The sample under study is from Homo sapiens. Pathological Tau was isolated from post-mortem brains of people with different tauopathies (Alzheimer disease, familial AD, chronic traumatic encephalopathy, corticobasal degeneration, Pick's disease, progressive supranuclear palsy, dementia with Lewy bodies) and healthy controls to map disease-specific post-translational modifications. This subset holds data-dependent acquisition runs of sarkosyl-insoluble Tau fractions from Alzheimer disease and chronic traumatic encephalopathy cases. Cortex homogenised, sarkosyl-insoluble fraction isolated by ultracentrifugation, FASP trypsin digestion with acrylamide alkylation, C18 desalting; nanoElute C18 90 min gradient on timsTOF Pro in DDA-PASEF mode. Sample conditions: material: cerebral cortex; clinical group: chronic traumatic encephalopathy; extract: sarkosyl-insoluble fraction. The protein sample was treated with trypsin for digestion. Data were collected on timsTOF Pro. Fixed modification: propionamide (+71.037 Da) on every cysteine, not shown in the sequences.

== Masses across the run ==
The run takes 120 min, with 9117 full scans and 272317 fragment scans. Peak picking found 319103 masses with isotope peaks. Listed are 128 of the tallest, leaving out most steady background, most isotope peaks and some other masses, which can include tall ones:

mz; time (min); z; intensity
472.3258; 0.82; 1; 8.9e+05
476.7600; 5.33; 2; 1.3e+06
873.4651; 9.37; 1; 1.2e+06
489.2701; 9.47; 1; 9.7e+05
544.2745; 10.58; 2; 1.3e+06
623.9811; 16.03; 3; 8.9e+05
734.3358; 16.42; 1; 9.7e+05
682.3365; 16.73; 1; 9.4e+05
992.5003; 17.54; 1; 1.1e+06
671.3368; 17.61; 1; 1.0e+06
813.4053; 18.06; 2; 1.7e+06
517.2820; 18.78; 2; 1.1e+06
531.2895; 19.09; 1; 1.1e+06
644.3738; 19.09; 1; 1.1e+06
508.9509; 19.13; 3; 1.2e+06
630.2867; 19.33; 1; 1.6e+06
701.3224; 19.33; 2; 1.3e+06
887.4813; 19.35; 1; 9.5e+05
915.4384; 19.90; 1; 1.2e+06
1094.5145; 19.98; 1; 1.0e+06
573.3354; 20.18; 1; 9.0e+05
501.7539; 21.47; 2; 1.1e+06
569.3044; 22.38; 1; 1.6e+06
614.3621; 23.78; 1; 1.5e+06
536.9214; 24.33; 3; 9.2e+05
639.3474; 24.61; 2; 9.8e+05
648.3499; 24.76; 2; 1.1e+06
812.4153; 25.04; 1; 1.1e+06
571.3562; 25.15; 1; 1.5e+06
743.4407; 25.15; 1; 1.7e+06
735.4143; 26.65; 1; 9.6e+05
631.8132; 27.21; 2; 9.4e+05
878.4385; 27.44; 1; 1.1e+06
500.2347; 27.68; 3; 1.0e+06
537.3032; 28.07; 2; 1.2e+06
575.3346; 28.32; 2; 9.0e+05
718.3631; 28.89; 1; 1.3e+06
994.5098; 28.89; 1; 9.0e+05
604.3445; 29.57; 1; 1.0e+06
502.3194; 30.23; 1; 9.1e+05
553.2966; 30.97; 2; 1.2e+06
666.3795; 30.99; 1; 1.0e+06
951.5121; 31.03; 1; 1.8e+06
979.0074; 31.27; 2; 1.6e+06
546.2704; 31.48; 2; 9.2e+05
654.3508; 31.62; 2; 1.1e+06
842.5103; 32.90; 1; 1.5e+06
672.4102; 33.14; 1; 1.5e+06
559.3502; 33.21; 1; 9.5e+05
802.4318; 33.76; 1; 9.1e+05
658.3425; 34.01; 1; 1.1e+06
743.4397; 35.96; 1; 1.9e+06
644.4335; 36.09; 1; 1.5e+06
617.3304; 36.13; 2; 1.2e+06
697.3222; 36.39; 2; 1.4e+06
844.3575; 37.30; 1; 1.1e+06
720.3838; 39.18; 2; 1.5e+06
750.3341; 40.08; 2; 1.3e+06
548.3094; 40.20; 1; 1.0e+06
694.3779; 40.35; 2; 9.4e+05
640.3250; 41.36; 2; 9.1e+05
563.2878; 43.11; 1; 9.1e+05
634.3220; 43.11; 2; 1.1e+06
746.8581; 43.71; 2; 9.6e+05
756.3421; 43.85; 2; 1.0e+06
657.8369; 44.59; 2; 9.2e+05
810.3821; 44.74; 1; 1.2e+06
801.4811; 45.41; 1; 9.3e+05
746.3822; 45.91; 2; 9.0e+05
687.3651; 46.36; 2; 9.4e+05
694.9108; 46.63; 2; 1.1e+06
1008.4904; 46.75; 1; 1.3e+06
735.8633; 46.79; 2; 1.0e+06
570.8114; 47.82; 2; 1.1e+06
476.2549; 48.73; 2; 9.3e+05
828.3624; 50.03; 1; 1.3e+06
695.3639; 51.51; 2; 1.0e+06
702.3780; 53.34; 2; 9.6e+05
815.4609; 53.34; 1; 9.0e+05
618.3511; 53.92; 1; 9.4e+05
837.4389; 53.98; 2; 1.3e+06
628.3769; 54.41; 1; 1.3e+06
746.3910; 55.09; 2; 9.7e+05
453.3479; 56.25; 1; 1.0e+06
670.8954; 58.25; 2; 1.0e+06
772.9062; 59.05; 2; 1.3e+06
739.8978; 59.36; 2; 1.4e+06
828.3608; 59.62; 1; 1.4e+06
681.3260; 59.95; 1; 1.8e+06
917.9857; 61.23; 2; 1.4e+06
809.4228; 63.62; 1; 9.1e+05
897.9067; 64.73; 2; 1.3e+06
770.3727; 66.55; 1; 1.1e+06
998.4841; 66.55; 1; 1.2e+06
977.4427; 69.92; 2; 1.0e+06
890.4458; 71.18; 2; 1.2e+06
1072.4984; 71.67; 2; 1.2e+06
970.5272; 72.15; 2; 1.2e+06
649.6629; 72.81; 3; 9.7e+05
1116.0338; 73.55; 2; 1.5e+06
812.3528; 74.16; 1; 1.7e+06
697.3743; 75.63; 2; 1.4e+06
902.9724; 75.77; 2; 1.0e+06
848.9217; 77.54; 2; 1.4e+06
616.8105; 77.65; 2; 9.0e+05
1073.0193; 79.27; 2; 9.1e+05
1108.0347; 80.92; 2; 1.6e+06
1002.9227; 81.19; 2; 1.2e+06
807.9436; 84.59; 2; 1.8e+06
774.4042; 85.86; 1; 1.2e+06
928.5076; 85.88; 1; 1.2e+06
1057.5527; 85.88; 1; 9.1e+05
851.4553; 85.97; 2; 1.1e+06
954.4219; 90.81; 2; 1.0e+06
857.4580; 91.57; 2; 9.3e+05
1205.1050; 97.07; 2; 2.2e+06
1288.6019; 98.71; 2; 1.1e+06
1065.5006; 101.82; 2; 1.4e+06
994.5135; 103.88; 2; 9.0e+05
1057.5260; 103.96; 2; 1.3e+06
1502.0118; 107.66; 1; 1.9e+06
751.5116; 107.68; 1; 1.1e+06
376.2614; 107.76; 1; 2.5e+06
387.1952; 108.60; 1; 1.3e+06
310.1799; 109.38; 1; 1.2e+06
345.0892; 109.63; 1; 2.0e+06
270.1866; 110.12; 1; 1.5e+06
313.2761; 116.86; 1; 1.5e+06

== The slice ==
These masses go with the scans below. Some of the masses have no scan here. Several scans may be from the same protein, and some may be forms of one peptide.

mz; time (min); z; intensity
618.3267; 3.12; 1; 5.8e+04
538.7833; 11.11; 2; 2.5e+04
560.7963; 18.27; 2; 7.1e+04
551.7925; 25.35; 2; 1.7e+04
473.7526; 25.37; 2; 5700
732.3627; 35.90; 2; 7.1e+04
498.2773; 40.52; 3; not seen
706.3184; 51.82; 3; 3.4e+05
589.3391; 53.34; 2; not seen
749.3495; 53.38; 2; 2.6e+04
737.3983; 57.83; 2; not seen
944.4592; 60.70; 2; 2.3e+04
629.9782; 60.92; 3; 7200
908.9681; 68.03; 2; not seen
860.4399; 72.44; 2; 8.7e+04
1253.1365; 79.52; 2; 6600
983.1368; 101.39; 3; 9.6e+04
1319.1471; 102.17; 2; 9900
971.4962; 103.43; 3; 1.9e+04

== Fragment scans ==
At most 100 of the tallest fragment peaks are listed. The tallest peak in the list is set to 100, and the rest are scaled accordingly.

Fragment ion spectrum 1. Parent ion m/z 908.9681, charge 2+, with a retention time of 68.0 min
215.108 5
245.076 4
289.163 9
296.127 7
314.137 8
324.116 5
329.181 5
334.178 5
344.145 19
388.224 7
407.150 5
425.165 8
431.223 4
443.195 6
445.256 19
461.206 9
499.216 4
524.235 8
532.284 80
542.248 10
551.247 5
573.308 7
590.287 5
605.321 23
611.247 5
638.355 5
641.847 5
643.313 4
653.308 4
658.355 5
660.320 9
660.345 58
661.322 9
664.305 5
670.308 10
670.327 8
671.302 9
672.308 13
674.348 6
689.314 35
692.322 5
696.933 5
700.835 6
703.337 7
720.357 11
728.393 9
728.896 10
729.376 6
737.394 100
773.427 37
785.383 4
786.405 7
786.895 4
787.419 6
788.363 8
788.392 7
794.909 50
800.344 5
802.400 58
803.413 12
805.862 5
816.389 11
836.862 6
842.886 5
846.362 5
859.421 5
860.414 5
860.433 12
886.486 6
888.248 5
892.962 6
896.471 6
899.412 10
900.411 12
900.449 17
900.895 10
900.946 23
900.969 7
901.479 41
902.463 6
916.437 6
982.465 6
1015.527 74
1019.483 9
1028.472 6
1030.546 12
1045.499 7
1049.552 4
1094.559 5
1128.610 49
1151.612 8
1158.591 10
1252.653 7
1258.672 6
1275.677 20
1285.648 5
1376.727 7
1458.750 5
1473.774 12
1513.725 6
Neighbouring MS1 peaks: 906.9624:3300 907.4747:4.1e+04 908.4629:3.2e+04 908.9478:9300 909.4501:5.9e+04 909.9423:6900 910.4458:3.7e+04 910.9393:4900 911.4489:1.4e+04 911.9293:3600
Annotation: {"245.076": "internal ED", "289.163": "y2", "314.137": "internal DPT", "329.181": "internal LQS", "344.145": "b3", "388.224": "y3", "445.256": "y4", "461.206": "internal DPTF", "524.235": "b5-H2O", "532.284": "y5", "542.248": "b5", "638.355": "y11²⁺", "643.313": "y6-NH3", "660.345": "y6", "661.322": "a6", "671.302": "b6-H2O", "689.314": "b6", "728.393": "y13-H2O²⁺", "728.896": "y13-H2O²⁺ iso1", "737.394": "y13²⁺", "773.427": "y7", "786.405": "y14-NH3²⁺", "794.909": "y14²⁺", "802.400": "b7", "859.421": "y15²⁺", "899.412": "b8-NH3", "900.449": "p-NH3²⁺", "900.946": "p-NH3²⁺ iso1", "901.479": "y8", "916.437": "b8", "1015.527": "y9", "1128.610": "y10", "1258.672": "y11-NH3", "1275.677": "y11", "1285.648": "b11", "1376.727": "y12", "1473.774": "y13"}
Best hit: VEDPTFLNQLQSGVNR
Est. probability: 0.99

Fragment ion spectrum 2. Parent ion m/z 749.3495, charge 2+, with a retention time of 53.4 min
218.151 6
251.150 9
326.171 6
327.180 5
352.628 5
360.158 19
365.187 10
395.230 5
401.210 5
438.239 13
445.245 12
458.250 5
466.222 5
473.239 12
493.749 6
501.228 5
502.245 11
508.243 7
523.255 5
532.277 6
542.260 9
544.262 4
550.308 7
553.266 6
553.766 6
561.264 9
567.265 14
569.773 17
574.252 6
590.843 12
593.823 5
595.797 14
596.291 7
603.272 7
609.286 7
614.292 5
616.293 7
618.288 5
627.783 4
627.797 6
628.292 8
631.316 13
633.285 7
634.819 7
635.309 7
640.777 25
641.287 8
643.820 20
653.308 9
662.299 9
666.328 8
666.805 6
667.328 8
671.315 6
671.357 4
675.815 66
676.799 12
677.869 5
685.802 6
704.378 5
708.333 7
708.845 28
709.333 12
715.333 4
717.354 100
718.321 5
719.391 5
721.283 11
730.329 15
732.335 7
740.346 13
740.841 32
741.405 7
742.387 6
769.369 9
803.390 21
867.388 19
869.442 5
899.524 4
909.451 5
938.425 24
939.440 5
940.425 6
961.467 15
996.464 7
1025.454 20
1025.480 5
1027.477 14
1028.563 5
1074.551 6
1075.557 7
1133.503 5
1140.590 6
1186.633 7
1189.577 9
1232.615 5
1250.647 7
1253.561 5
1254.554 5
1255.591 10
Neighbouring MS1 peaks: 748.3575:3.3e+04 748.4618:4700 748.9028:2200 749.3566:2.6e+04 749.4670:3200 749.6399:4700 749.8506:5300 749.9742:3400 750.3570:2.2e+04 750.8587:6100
Annotation: {"218.151": "y2", "365.187": "y3", "502.245": "b5", "635.309": "y13²⁺", "675.815": "y14-H2O²⁺", "717.354": "p-CH4SO²⁺", "740.346": "p-H2O²⁺", "740.841": "p-NH3²⁺", "869.442": "b10-H2O", "939.440": "y9", "996.464": "y10", "1133.503": "b12"}
Best hit: EVVSSGVTGAMDM(+15.99)AK
Est. probability: 0.80
Alternative assignments: EVVSSGVTGAM(+15.99)DMAK 0.05
Localization is not certain.

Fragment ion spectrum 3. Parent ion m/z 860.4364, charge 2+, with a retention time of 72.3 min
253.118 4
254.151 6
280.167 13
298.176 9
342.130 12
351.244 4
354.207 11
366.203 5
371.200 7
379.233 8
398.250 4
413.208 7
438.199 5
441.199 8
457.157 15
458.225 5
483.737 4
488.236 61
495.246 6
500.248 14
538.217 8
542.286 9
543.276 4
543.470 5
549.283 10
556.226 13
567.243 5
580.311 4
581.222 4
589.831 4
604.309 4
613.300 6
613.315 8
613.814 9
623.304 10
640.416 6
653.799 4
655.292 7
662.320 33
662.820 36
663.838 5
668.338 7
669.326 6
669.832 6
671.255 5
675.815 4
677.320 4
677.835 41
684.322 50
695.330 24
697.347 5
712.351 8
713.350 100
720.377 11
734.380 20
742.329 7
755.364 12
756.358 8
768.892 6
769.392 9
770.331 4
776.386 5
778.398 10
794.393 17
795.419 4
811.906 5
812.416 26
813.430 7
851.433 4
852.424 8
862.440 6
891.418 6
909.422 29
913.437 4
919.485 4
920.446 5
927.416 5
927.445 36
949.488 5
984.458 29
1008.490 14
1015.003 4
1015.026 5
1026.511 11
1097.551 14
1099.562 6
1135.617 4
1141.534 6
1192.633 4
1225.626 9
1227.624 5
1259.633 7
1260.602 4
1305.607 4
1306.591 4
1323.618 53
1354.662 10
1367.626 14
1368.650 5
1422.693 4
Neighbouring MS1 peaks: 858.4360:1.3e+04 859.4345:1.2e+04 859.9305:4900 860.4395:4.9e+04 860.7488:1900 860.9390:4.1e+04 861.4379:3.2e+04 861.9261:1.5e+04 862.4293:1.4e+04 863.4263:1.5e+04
Annotation: {"253.118": "y2", "366.203": "y3", "458.225": "internal QEIS", "483.737": "b10-H2O²⁺", "495.246": "y4", "500.248": "b4", "549.283": "b11²⁺", "604.309": "b12-H2O²⁺", "613.315": "b12²⁺", "613.814": "b12²⁺ iso1", "623.304": "y5", "668.338": "b6", "669.326": "b13-NH3²⁺", "669.832": "b13-NH3²⁺ iso1", "677.835": "b13²⁺", "734.380": "b14²⁺", "755.364": "b7", "768.892": "b15-H2O²⁺", "769.392": "b15-H2O²⁺ iso1", "851.433": "p-H2O²⁺", "913.437": "b9", "1097.551": "b11", "1225.626": "b12", "1354.662": "b13"}
Best hit: LDRDPASGTALQEISF
Est. probability: 0.99

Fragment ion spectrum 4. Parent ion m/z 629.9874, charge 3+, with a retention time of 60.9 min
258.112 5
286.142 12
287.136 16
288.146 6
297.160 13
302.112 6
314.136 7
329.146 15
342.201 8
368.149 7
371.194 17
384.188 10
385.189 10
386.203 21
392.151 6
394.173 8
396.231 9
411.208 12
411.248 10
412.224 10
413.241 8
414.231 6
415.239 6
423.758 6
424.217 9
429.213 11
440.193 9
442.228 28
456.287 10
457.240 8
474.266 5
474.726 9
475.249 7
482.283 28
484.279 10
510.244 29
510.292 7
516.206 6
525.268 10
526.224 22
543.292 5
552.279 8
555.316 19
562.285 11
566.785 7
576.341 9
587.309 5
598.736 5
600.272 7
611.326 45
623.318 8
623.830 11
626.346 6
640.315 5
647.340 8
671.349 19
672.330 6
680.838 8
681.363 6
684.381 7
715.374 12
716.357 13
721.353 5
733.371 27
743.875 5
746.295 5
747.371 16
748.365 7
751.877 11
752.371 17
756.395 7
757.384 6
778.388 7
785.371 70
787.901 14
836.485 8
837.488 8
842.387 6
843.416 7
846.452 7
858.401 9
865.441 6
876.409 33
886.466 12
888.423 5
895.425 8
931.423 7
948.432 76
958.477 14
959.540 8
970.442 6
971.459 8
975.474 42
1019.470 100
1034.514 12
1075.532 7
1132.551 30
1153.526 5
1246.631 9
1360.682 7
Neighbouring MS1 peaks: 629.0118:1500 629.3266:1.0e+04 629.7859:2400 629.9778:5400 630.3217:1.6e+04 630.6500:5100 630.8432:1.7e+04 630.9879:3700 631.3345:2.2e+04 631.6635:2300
Annotation: {"287.136": "internal SQA", "297.160": "b3-H2O", "329.146": "internal AAAD", "342.201": "internal DLL", "371.194": "internal AADL", "384.188": "y6-H2O²⁺", "386.203": "b4", "411.248": "y3", "413.241": "internal ADLL", "457.240": "b5", "474.726": "y7²⁺", "482.283": "y4", "510.244": "y8²⁺", "525.268": "y14³⁺", "566.785": "y9²⁺", "611.326": "y5", "623.318": "y10²⁺", "672.330": "y11-NH3²⁺", "680.838": "y11²⁺", "716.357": "y12²⁺", "751.877": "y13²⁺", "756.395": "b8", "778.388": "y14-H2O²⁺", "785.371": "y6", "931.423": "y7-NH3", "948.432": "y7", "1019.470": "y8", "1132.551": "y9", "1360.682": "y11"}
Best hit: VSQAAADLLAYCEAHVR
Est. probability: 0.99

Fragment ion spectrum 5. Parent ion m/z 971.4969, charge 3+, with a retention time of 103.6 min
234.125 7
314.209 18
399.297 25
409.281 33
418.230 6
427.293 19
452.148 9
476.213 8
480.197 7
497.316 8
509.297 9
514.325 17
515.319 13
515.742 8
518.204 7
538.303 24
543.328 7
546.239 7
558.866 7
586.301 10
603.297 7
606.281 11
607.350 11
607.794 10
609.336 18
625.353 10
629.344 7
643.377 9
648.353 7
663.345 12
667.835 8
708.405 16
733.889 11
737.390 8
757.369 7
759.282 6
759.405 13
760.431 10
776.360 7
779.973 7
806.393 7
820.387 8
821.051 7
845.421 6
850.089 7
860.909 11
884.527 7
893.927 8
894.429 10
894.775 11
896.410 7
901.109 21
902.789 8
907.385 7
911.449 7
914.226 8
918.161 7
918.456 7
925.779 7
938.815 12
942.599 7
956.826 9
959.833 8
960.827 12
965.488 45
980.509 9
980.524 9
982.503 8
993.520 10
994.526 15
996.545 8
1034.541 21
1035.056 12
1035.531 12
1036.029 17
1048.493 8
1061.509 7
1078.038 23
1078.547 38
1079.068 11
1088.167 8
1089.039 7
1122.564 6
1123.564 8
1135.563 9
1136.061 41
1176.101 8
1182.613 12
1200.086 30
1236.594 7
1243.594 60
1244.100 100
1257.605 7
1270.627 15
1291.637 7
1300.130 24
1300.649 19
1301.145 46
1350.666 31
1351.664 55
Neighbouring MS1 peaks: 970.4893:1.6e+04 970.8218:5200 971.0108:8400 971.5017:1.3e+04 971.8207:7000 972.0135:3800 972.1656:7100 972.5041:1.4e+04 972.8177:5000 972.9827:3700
Annotation: {"314.209": "b3", "399.297": "a4", "409.281": "b4-H2O", "427.293": "b4", "514.325": "b5", "538.303": "y4", "609.336": "y5", "625.353": "b6-H2O", "643.377": "b6", "708.405": "y6", "845.421": "b8", "965.488": "p-H2O³⁺", "980.524": "y9", "1034.541": "y18²⁺", "1078.038": "y19²⁺", "1078.547": "y19²⁺ iso1", "1135.563": "y20²⁺", "1200.086": "y21²⁺", "1236.594": "b23²⁺", "1243.594": "y22²⁺", "1244.100": "y22²⁺ iso1", "1291.637": "y23-NH3²⁺", "1300.130": "y23²⁺", "1301.145": "b24-H2O²⁺", "1350.666": "y24²⁺"}
Best hit: VLTLSEDSPYETLHSFISNAVAPFFK
Est. probability: 0.90

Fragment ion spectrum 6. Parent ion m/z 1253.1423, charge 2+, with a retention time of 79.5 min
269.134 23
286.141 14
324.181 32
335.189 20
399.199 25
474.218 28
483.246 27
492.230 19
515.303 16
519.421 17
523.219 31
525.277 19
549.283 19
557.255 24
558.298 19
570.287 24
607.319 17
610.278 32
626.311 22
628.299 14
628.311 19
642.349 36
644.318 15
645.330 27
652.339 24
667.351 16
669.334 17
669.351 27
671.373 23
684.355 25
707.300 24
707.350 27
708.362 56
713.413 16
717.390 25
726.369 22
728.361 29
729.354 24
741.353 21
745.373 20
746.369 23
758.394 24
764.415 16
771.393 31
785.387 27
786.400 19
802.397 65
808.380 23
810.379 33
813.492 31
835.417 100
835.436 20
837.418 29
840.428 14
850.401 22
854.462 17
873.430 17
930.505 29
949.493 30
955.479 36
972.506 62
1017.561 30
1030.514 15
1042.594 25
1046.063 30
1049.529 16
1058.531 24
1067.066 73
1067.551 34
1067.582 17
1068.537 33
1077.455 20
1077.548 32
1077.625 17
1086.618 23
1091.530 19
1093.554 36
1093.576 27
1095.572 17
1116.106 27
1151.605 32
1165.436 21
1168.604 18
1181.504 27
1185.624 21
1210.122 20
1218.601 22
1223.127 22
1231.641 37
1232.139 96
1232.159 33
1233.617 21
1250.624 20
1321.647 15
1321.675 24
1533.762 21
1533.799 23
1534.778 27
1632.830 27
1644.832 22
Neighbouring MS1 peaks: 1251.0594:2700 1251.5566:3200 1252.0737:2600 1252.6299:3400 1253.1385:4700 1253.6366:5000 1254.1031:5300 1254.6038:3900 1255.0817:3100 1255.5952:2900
Annotation: {"286.141": "b3", "335.189": "y3", "474.218": "b5", "549.283": "y5", "626.311": "b7-H2O", "644.318": "b7", "652.339": "y13-NH3²⁺", "707.350": "y7", "745.373": "b8", "758.394": "y15-H2O²⁺", "802.397": "b9", "835.417": "y8", "873.430": "b10", "930.505": "y9-H2O", "972.506": "b11", "1058.531": "y22-NH3²⁺", "1067.066": "y22²⁺", "1068.537": "b12-H2O", "1077.548": "b23-NH3²⁺", "1151.605": "y24-NH3²⁺", "1168.604": "b13-NH3", "1185.624": "b13", "1231.641": "y12-H2O", "1533.799": "y15", "1632.830": "y16"}
Best hit: DAVSTGLTGAVNVAR(+0.98)GSIQTGVDTSK
Est. probability: 0.65
Alternative assignments: DAVSTGLTGAVNVARGSIQ(+0.98)TGVDTSK 0.10; DAVSTGLTGAVN(+0.98)VARGSIQTGVDTSK 0.05
Localization is not certain.

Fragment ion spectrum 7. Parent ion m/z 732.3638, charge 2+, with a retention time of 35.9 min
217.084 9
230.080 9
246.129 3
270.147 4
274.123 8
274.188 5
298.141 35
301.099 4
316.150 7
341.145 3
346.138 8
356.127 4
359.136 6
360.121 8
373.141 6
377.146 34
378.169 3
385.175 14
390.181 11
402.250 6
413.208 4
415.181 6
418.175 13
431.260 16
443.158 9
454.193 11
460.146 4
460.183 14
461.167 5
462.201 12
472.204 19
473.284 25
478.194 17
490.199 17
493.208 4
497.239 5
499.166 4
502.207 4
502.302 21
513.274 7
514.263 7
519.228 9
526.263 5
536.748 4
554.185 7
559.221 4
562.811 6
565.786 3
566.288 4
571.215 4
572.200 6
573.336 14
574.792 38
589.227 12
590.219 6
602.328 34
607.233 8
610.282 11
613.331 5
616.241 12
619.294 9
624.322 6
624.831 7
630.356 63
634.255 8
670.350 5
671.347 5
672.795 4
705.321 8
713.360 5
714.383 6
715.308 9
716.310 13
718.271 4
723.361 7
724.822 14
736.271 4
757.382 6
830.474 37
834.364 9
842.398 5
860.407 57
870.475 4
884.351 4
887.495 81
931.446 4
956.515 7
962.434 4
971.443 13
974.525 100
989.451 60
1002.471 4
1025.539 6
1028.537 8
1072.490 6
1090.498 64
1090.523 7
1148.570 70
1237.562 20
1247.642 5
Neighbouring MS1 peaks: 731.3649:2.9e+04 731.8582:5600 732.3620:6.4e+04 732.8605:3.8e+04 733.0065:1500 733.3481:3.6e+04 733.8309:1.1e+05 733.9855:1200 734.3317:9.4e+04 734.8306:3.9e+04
Annotation: {"217.084": "b2", "246.129": "internal VC-CO", "274.123": "internal VC", "298.141": "b3-H2O", "316.150": "b3", "418.175": "internal VCSG", "431.260": "y4", "462.201": "a4", "490.199": "b4", "502.302": "y5", "559.221": "b5-H2O", "565.786": "y12-H2O²⁺", "566.288": "y12-NH3²⁺", "573.336": "y6", "574.792": "y12²⁺", "613.331": "y7-NH3", "616.241": "b6-H2O", "624.322": "y13²⁺", "630.356": "y7", "634.255": "b6", "714.383": "y8-NH3", "715.308": "b7-H2O", "723.361": "p-H2O²⁺", "830.474": "y9", "834.364": "b8", "870.475": "y10-NH3", "887.495": "y10", "956.515": "y11-H2O", "962.434": "b10", "974.525": "y11", "1148.570": "y12", "1247.642": "y13"}
Best hit: DTVCSGVTGAANVAK
Est. probability: 0.99

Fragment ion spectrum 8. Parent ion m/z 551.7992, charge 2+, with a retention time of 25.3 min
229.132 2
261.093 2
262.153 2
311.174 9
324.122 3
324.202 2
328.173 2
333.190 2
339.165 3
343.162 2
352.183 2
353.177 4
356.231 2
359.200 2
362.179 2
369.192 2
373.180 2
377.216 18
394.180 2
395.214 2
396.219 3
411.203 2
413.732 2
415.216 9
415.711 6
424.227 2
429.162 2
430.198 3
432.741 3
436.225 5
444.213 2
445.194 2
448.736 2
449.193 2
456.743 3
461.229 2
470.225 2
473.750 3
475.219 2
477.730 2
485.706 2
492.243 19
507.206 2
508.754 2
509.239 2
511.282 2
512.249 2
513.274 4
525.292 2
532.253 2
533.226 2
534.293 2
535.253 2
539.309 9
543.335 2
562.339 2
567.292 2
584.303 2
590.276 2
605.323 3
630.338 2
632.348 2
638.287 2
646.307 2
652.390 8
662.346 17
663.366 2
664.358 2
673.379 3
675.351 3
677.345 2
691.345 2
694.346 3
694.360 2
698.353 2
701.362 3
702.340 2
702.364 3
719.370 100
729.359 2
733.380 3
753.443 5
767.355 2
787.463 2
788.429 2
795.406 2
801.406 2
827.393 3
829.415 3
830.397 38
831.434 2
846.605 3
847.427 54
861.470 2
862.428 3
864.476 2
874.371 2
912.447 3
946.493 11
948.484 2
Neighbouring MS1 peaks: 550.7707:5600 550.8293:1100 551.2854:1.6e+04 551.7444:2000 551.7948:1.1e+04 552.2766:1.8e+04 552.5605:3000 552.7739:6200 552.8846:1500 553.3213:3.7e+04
Annotation: {"343.162": "internal GGLD", "359.200": "y3-H2O", "377.216": "y3", "415.216": "y8-H2O²⁺", "415.711": "y8-NH3²⁺", "424.227": "b5-NH3", "473.750": "y9²⁺", "475.219": "y4-NH3", "492.243": "y4", "605.323": "y5", "662.346": "y6", "701.362": "y7-H2O", "702.340": "y7-NH3", "719.370": "y7", "829.415": "y8-H2O", "830.397": "y8-NH3", "847.427": "y8", "946.493": "y9"}
Best hit: GVVQGGLDTTR
Est. probability: 0.99

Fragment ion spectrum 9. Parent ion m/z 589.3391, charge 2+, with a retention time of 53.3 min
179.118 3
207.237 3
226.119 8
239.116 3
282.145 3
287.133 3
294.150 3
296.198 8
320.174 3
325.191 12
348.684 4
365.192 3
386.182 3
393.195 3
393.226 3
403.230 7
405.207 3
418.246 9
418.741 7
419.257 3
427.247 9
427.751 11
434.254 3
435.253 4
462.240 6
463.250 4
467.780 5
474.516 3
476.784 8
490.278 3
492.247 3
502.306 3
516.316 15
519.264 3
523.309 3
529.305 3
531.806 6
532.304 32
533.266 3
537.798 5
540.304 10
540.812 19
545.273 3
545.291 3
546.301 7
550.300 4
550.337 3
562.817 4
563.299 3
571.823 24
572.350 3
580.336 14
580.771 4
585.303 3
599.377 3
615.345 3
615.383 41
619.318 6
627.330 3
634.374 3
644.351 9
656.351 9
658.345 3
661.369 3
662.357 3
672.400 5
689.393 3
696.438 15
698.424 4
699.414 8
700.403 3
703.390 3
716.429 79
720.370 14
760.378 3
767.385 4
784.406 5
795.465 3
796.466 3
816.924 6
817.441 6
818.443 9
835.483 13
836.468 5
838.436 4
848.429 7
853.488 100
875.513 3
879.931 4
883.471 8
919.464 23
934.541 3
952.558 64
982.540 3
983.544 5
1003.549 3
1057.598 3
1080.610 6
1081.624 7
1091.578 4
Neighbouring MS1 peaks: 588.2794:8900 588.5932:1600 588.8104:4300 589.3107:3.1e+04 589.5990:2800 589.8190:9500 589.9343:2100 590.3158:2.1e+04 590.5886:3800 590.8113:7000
Annotation: {"226.119": "b2", "282.145": "b5²⁺", "287.133": "y2-NH3", "325.191": "b3", "365.192": "internal QVH", "403.230": "y3", "418.246": "y7-H2O²⁺", "418.741": "y7-NH3²⁺", "427.247": "y7²⁺", "434.254": "a4", "462.240": "b4", "467.780": "y8-H2O²⁺", "476.784": "y8²⁺", "516.316": "y4", "531.806": "y9-H2O²⁺", "532.304": "y9-NH3²⁺", "540.812": "y9²⁺", "545.291": "b5-H2O", "563.299": "b5", "580.336": "p-H2O²⁺", "615.383": "y5", "644.351": "b6-H2O", "662.357": "b6", "698.424": "y6-H2O", "699.414": "y6-NH3", "716.429": "y6", "835.483": "y7-H2O", "836.468": "y7-NH3", "853.488": "y7", "934.541": "y8-H2O", "952.558": "y8", "1003.549": "b9", "1080.610": "y9"}
Best hit: PQVHTVLVER
Est. probability: 0.99

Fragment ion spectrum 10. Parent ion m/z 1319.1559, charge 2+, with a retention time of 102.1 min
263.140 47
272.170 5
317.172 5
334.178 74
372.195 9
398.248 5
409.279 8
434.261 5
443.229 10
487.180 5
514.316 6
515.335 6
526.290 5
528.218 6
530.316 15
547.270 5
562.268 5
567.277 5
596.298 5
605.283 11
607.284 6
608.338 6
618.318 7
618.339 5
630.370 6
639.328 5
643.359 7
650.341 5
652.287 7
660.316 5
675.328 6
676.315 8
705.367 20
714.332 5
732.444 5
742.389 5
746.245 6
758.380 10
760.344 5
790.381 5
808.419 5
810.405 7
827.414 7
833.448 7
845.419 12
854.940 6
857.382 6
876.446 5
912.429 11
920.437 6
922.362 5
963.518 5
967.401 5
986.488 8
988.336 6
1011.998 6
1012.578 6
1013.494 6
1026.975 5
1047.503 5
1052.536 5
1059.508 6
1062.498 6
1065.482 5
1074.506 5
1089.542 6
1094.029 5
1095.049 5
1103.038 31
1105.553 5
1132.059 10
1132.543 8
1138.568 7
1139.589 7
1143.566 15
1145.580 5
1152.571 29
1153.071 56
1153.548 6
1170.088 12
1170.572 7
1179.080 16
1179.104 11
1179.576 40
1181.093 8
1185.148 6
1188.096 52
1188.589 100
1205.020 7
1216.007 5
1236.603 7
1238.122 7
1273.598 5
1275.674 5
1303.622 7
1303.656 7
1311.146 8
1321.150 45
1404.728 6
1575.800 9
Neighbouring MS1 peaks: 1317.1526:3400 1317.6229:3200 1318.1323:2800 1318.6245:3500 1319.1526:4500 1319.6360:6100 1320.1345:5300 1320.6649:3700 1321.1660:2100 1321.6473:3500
Compared with scan 5, this peptide measures about 275.17 Da lighter. Shared peaks include that scan's b5, b8 and b23²⁺. Moved by the same mass, divided by the ion's charge: that scan's y9 to 705.367 (y7 here), y21²⁺ to 1062.498 (y19²⁺ here).
Annotation: {"263.140": "y2", "334.178": "y3", "409.279": "b4-H2O", "514.316": "b5", "618.318": "y6", "643.359": "b6", "705.367": "y7", "758.380": "b7", "827.414": "b8-H2O", "845.419": "b8", "1052.536": "y10", "1062.498": "y19²⁺", "1094.029": "b20-H2O²⁺", "1103.038": "b20²⁺", "1105.553": "b10", "1143.566": "b21-H2O²⁺", "1152.571": "b21²⁺", "1153.071": "b21²⁺ iso1", "1153.548": "y21-H2O²⁺", "1179.080": "b22-H2O²⁺", "1179.576": "b22-NH3²⁺", "1188.096": "b22²⁺", "1188.589": "b22²⁺ iso1", "1236.603": "b23²⁺"}
Best hit: VLTLSEDSPYETLHSFISNAVAPF
Est. probability: 0.99

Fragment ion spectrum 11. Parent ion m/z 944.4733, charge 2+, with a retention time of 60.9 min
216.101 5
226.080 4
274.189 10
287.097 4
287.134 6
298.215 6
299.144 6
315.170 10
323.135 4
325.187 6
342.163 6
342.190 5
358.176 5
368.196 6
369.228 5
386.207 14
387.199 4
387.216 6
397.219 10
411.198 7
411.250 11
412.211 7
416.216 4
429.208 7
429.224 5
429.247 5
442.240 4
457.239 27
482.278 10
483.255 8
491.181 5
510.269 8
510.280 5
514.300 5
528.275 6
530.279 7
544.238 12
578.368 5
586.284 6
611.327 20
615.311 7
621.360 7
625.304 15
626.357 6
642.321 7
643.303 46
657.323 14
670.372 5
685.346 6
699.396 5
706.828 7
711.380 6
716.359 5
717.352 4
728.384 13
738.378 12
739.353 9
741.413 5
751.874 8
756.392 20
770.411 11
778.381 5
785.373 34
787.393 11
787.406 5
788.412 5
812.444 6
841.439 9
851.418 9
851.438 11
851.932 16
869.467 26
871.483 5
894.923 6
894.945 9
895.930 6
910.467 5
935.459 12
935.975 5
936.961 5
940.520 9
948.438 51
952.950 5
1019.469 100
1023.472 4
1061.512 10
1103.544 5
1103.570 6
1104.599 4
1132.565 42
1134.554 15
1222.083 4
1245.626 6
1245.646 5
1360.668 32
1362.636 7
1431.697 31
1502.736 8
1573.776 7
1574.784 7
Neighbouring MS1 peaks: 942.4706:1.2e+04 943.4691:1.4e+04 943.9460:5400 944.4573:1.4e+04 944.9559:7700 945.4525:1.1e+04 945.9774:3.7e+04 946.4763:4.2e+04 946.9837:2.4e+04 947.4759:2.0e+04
Same neutral mass as scan 4, at another charge and at about the same time. The peaks in common include that scan's y5, y6, y7, y8, y9, y11, y12²⁺ and y13²⁺.
Annotation: {"274.189": "y2", "287.134": "internal SQA", "298.215": "internal LLA", "315.170": "b3", "368.196": "b4-H2O", "386.207": "b4", "411.250": "y3", "429.247": "a5", "457.239": "b5", "482.278": "y4", "510.269": "b6-H2O", "528.275": "b6", "611.327": "y5", "615.311": "a7", "625.304": "b7-H2O", "643.303": "b7", "716.359": "y12²⁺", "738.378": "b8-H2O", "739.353": "b8-NH3", "751.874": "y13²⁺", "756.392": "b8", "778.381": "y14-H2O²⁺", "785.373": "y6", "787.393": "y14²⁺", "851.418": "y15²⁺", "869.467": "b9", "894.945": "y16²⁺", "935.459": "p-H2O²⁺", "935.975": "p-NH3²⁺", "940.520": "b10", "948.438": "y7", "1019.469": "y8", "1103.570": "b11", "1132.565": "y9", "1245.646": "y10", "1360.668": "y11", "1431.697": "y12", "1502.736": "y13", "1573.776": "y14", "1574.784": "y14 iso1"}
Best hit: VSQAAADLLAYCEAHVR
Est. probability: 0.99

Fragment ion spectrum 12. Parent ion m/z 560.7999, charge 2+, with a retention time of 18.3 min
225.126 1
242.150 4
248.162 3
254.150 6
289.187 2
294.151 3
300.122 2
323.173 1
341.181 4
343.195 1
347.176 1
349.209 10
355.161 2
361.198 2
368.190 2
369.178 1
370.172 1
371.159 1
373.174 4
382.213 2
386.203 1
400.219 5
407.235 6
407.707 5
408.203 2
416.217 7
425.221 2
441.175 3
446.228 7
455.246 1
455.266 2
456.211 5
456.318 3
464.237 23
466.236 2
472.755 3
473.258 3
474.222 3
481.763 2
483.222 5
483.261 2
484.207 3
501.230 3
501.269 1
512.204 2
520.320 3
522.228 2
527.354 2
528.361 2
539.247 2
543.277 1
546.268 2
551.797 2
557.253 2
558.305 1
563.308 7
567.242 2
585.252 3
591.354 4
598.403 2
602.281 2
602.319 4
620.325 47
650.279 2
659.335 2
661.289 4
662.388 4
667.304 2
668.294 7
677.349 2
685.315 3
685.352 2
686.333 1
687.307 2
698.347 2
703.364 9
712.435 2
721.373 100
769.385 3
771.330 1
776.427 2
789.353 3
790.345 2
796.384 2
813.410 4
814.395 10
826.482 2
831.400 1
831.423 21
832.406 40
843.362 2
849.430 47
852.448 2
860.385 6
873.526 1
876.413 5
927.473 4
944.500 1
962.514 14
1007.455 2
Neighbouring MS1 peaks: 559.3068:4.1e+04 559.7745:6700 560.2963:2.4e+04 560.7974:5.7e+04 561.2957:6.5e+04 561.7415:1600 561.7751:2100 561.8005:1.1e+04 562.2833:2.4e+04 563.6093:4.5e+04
Annotation: {"242.150": "internal IQ", "248.162": "y2", "254.150": "b3-H2O", "349.209": "y3", "373.174": "internal TGVD", "382.213": "b4-H2O", "386.203": "internal QTGV", "400.219": "b4", "416.217": "y8-H2O²⁺", "425.221": "y8²⁺", "446.228": "y4-H2O", "464.237": "y4", "472.755": "y9-H2O²⁺", "473.258": "y9-H2O²⁺ iso1", "481.763": "y9²⁺", "483.261": "b5-H2O", "501.269": "b5", "551.797": "p-H2O²⁺", "563.308": "y5", "602.319": "y6-H2O", "620.325": "y6", "703.364": "y7-H2O", "721.373": "y7", "831.423": "y8-H2O", "832.406": "y8-NH3", "849.430": "y8", "944.500": "y9-H2O", "962.514": "y9"}
Best hit: GTIQTGVDTTK
Est. probability: 0.99
Probably mixed in: ETNNAAIIM(+15.99)K/2 at m/z 560.79, with y2 294.151, y3 407.235, y4 520.320, y5 591.354, y6 662.388

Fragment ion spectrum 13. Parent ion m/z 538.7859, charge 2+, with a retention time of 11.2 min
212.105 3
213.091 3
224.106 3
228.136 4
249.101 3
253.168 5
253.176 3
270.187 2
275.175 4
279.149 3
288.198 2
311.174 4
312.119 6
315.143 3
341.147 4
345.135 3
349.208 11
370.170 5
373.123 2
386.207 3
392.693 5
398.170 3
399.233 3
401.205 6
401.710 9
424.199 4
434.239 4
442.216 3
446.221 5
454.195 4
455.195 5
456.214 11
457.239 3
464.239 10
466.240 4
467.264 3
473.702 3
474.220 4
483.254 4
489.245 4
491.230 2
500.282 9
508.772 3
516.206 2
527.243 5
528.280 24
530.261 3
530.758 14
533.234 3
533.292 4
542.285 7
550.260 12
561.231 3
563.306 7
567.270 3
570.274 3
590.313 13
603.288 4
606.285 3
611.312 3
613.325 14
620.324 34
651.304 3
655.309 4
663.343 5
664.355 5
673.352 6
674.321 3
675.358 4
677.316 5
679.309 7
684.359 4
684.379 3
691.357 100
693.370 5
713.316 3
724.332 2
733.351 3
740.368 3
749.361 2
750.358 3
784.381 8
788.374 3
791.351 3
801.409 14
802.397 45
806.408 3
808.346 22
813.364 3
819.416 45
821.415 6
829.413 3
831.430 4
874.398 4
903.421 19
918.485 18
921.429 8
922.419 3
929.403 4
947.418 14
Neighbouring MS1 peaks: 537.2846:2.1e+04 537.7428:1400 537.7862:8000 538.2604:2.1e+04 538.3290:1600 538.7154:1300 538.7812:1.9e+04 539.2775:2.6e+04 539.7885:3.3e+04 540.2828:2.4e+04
Annotation: {"228.136": "internal VQ", "349.208": "y3", "386.207": "b4", "401.205": "y8-H2O²⁺", "446.221": "y4-H2O", "457.239": "b5", "464.239": "y4", "530.261": "p-NH3²⁺", "563.306": "y5", "603.288": "y6-NH3", "613.325": "b7", "620.324": "y6", "673.352": "y7-H2O", "691.357": "y7", "801.409": "y8-H2O", "802.397": "y8-NH3", "819.416": "y8", "829.413": "b9", "918.485": "y9"}
Best hit: GTVQAGVDTTK
Est. probability: 0.99

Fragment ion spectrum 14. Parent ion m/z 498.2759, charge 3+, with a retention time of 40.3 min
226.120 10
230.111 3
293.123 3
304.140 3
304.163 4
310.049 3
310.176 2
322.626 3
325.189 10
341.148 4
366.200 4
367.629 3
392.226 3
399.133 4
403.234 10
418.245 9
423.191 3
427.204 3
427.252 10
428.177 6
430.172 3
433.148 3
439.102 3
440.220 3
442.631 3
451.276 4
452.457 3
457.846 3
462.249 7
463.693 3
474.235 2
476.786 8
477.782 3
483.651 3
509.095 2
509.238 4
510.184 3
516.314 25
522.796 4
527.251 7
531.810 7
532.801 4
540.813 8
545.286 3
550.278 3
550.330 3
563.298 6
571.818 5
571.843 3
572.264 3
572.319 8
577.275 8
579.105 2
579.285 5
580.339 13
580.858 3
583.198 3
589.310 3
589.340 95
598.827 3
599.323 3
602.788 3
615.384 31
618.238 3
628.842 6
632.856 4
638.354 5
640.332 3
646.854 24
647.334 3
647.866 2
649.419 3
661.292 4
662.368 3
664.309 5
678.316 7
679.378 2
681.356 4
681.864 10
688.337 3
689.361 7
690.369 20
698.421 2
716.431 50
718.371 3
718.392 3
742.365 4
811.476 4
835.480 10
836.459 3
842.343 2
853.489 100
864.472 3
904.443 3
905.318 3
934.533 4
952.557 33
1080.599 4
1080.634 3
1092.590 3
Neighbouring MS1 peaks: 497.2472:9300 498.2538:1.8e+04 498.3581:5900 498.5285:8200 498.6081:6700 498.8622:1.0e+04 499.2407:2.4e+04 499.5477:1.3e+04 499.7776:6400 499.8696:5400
Relative to scan 9, this peptide measures about 315.14 Da heavier. Recurring here: that scan's y5, y6, y7, y7²⁺, y8, y8²⁺, y9 and y9²⁺. Moved by the same mass: that scan's b3 to 640.332 (b6 here).
Annotation: {"226.120": "internal PQ", "304.163": "y2", "325.189": "internal PQV", "341.148": "internal DPQ", "403.234": "y3", "418.245": "y7-H2O²⁺", "427.252": "y7²⁺", "428.177": "internal SDPQ", "462.249": "internal PQVH", "476.786": "y8²⁺", "516.314": "y4", "531.810": "y9-H2O²⁺", "540.813": "y9²⁺", "563.298": "internal PQVHT", "580.339": "y10-H2O²⁺", "589.340": "y10²⁺", "615.384": "y5", "640.332": "b6", "646.854": "y11²⁺", "662.368": "internal PQVHTV", "681.356": "y12-H2O²⁺", "681.864": "y12-NH3²⁺", "690.369": "y12²⁺", "698.421": "y6-H2O", "716.431": "y6", "835.480": "y7-H2O", "836.459": "y7-NH3", "853.489": "y7", "934.533": "y8-H2O", "952.557": "y8", "1080.599": "y9"}
Best hit: LSDPQVHTVLVER
Est. probability: 0.99

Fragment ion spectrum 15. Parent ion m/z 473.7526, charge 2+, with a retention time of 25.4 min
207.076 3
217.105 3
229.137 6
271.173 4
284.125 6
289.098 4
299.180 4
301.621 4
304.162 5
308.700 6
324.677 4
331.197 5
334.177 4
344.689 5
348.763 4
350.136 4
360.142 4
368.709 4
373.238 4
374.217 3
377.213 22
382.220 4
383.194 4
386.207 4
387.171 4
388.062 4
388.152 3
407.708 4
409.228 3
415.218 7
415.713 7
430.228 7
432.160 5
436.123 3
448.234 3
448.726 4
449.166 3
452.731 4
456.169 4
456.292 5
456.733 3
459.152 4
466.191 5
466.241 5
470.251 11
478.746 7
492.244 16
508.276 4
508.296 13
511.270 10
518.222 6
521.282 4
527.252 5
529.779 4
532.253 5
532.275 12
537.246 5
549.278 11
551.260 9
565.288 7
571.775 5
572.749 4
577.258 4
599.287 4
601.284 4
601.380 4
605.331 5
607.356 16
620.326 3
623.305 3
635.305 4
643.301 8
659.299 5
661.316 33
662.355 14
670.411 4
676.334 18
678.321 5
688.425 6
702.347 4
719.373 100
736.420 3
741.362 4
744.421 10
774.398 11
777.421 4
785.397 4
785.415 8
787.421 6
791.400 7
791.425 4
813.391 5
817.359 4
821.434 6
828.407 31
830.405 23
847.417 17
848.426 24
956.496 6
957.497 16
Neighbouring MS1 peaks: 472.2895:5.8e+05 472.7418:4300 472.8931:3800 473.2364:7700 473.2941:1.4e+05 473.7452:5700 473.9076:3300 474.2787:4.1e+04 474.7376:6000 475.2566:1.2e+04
Against scan 8, this peptide measures about 156.09 Da lighter. Recurring here: scan 8's y3, y4, y5, y6, y7 and y8.
Annotation: {"377.213": "y3", "415.218": "y8-H2O²⁺", "415.713": "y8-NH3²⁺", "492.244": "y4", "605.331": "y5", "662.355": "y6", "702.347": "y7-NH3", "719.373": "y7", "830.405": "y8-NH3", "847.417": "y8"}
Best hit: VQGGLDTTR
Est. probability: 0.99

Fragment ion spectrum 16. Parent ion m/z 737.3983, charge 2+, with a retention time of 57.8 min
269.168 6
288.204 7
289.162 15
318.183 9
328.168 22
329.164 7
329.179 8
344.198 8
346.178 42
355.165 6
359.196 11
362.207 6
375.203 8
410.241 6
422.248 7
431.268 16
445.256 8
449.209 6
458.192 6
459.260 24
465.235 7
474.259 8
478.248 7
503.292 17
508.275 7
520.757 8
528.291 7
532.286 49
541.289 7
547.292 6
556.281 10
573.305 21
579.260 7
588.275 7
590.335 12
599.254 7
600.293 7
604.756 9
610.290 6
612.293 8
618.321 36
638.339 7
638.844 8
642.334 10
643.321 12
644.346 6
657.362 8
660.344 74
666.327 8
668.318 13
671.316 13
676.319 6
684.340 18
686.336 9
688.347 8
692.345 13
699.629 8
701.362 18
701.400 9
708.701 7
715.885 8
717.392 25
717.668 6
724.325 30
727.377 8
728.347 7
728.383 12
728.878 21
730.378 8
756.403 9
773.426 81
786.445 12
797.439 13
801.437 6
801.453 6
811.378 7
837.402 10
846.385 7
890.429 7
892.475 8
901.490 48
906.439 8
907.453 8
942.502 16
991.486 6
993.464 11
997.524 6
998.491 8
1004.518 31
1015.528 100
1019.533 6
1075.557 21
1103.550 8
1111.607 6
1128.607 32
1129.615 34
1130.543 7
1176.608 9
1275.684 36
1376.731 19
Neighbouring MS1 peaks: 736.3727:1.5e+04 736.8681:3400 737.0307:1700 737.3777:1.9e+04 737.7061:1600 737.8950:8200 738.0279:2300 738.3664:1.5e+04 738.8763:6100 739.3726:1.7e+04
Relative to scan 1, the neutral mass is about 343.14 Da lighter. The peaks in common include that scan's y5, y6, y7, y8, y9, y10, y11 and y12. Shifted by that mass: scan 1's b6 to 346.178 (b3 here), b7 to 459.260 (b4 here), b8 to 573.305 (b5 here), b11 to 942.502 (b8 here).
Annotation: {"289.162": "y2", "318.183": "a3", "328.168": "b3-H2O", "344.198": "internal TFL-H2O", "346.178": "b3", "362.207": "internal TFL", "375.203": "internal FLN", "431.268": "a4", "445.256": "y4", "459.260": "b4", "508.275": "y9²⁺", "532.286": "y5", "556.281": "b5-NH3", "573.305": "b5", "638.339": "y11²⁺", "638.844": "y11²⁺ iso1", "642.334": "y6-H2O", "643.321": "y6-NH3", "660.344": "y6", "684.340": "b6-NH3", "701.362": "b6", "728.383": "p-H2O²⁺", "728.878": "p-NH3²⁺", "756.403": "y7-NH3", "773.426": "y7", "901.490": "y8", "942.502": "b8", "997.524": "y9-H2O", "998.491": "y9-NH3", "1015.528": "y9", "1128.607": "y10", "1129.615": "y10 iso1", "1275.684": "y11", "1376.731": "y12"}
Best hit: PTFLNQLQSGVNR
Est. probability: 0.99

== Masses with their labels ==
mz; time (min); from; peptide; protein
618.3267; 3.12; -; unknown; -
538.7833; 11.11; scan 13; GTVQAGVDTTK; PLIN4
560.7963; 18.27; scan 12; GTIQTGVDTTK; PLIN4
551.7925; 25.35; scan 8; GVVQGGLDTTR; PLIN4
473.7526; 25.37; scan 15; VQGGLDTTR; PLIN4
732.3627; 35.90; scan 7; DTVCSGVTGAANVAK; PLIN4
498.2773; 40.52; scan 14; LSDPQVHTVLVER; DYNC1H1
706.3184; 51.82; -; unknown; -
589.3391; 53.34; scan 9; PQVHTVLVER; DYNC1H1
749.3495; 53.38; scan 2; EVVSSGVTGAMDM(+15.99)AK (site uncertain); PLIN4
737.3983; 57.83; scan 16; PTFLNQLQSGVNR; DYNC1H1
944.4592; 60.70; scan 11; VSQAAADLLAYCEAHVR; GNG4
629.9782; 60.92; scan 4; VSQAAADLLAYCEAHVR; GNG4
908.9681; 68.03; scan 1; VEDPTFLNQLQSGVNR; DYNC1H1
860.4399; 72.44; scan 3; LDRDPASGTALQEISF; DYNC1H1
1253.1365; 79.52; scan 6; DAVSTGLTGAVNVAR(+0.98)GSIQTGVDTSK (site uncertain); PLIN4
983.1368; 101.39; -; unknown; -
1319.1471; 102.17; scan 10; VLTLSEDSPYETLHSFISNAVAPF; DYNC1H1
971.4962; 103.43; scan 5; VLTLSEDSPYETLHSFISNAVAPFFK; DYNC1H1

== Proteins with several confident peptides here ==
- Scans 1, 3, 5, 9, 10, 14 and 16: 7 peptides of Cytoplasmic dynein 1 heavy chain 1 (DYNC1H1, Q14204). These scans cover residues 69-81, 137-162, 236-251 and 262-277 of its 4646 residues.
- Scans 2, 6, 7, 8, 12, 13 and 15: 7 peptides of Perilipin-4 (PLIN4, Q96Q06). These scans cover residues 119-129, 137-151, 185-195, 236-261, 350-360 and 467-481 of its 1371 residues.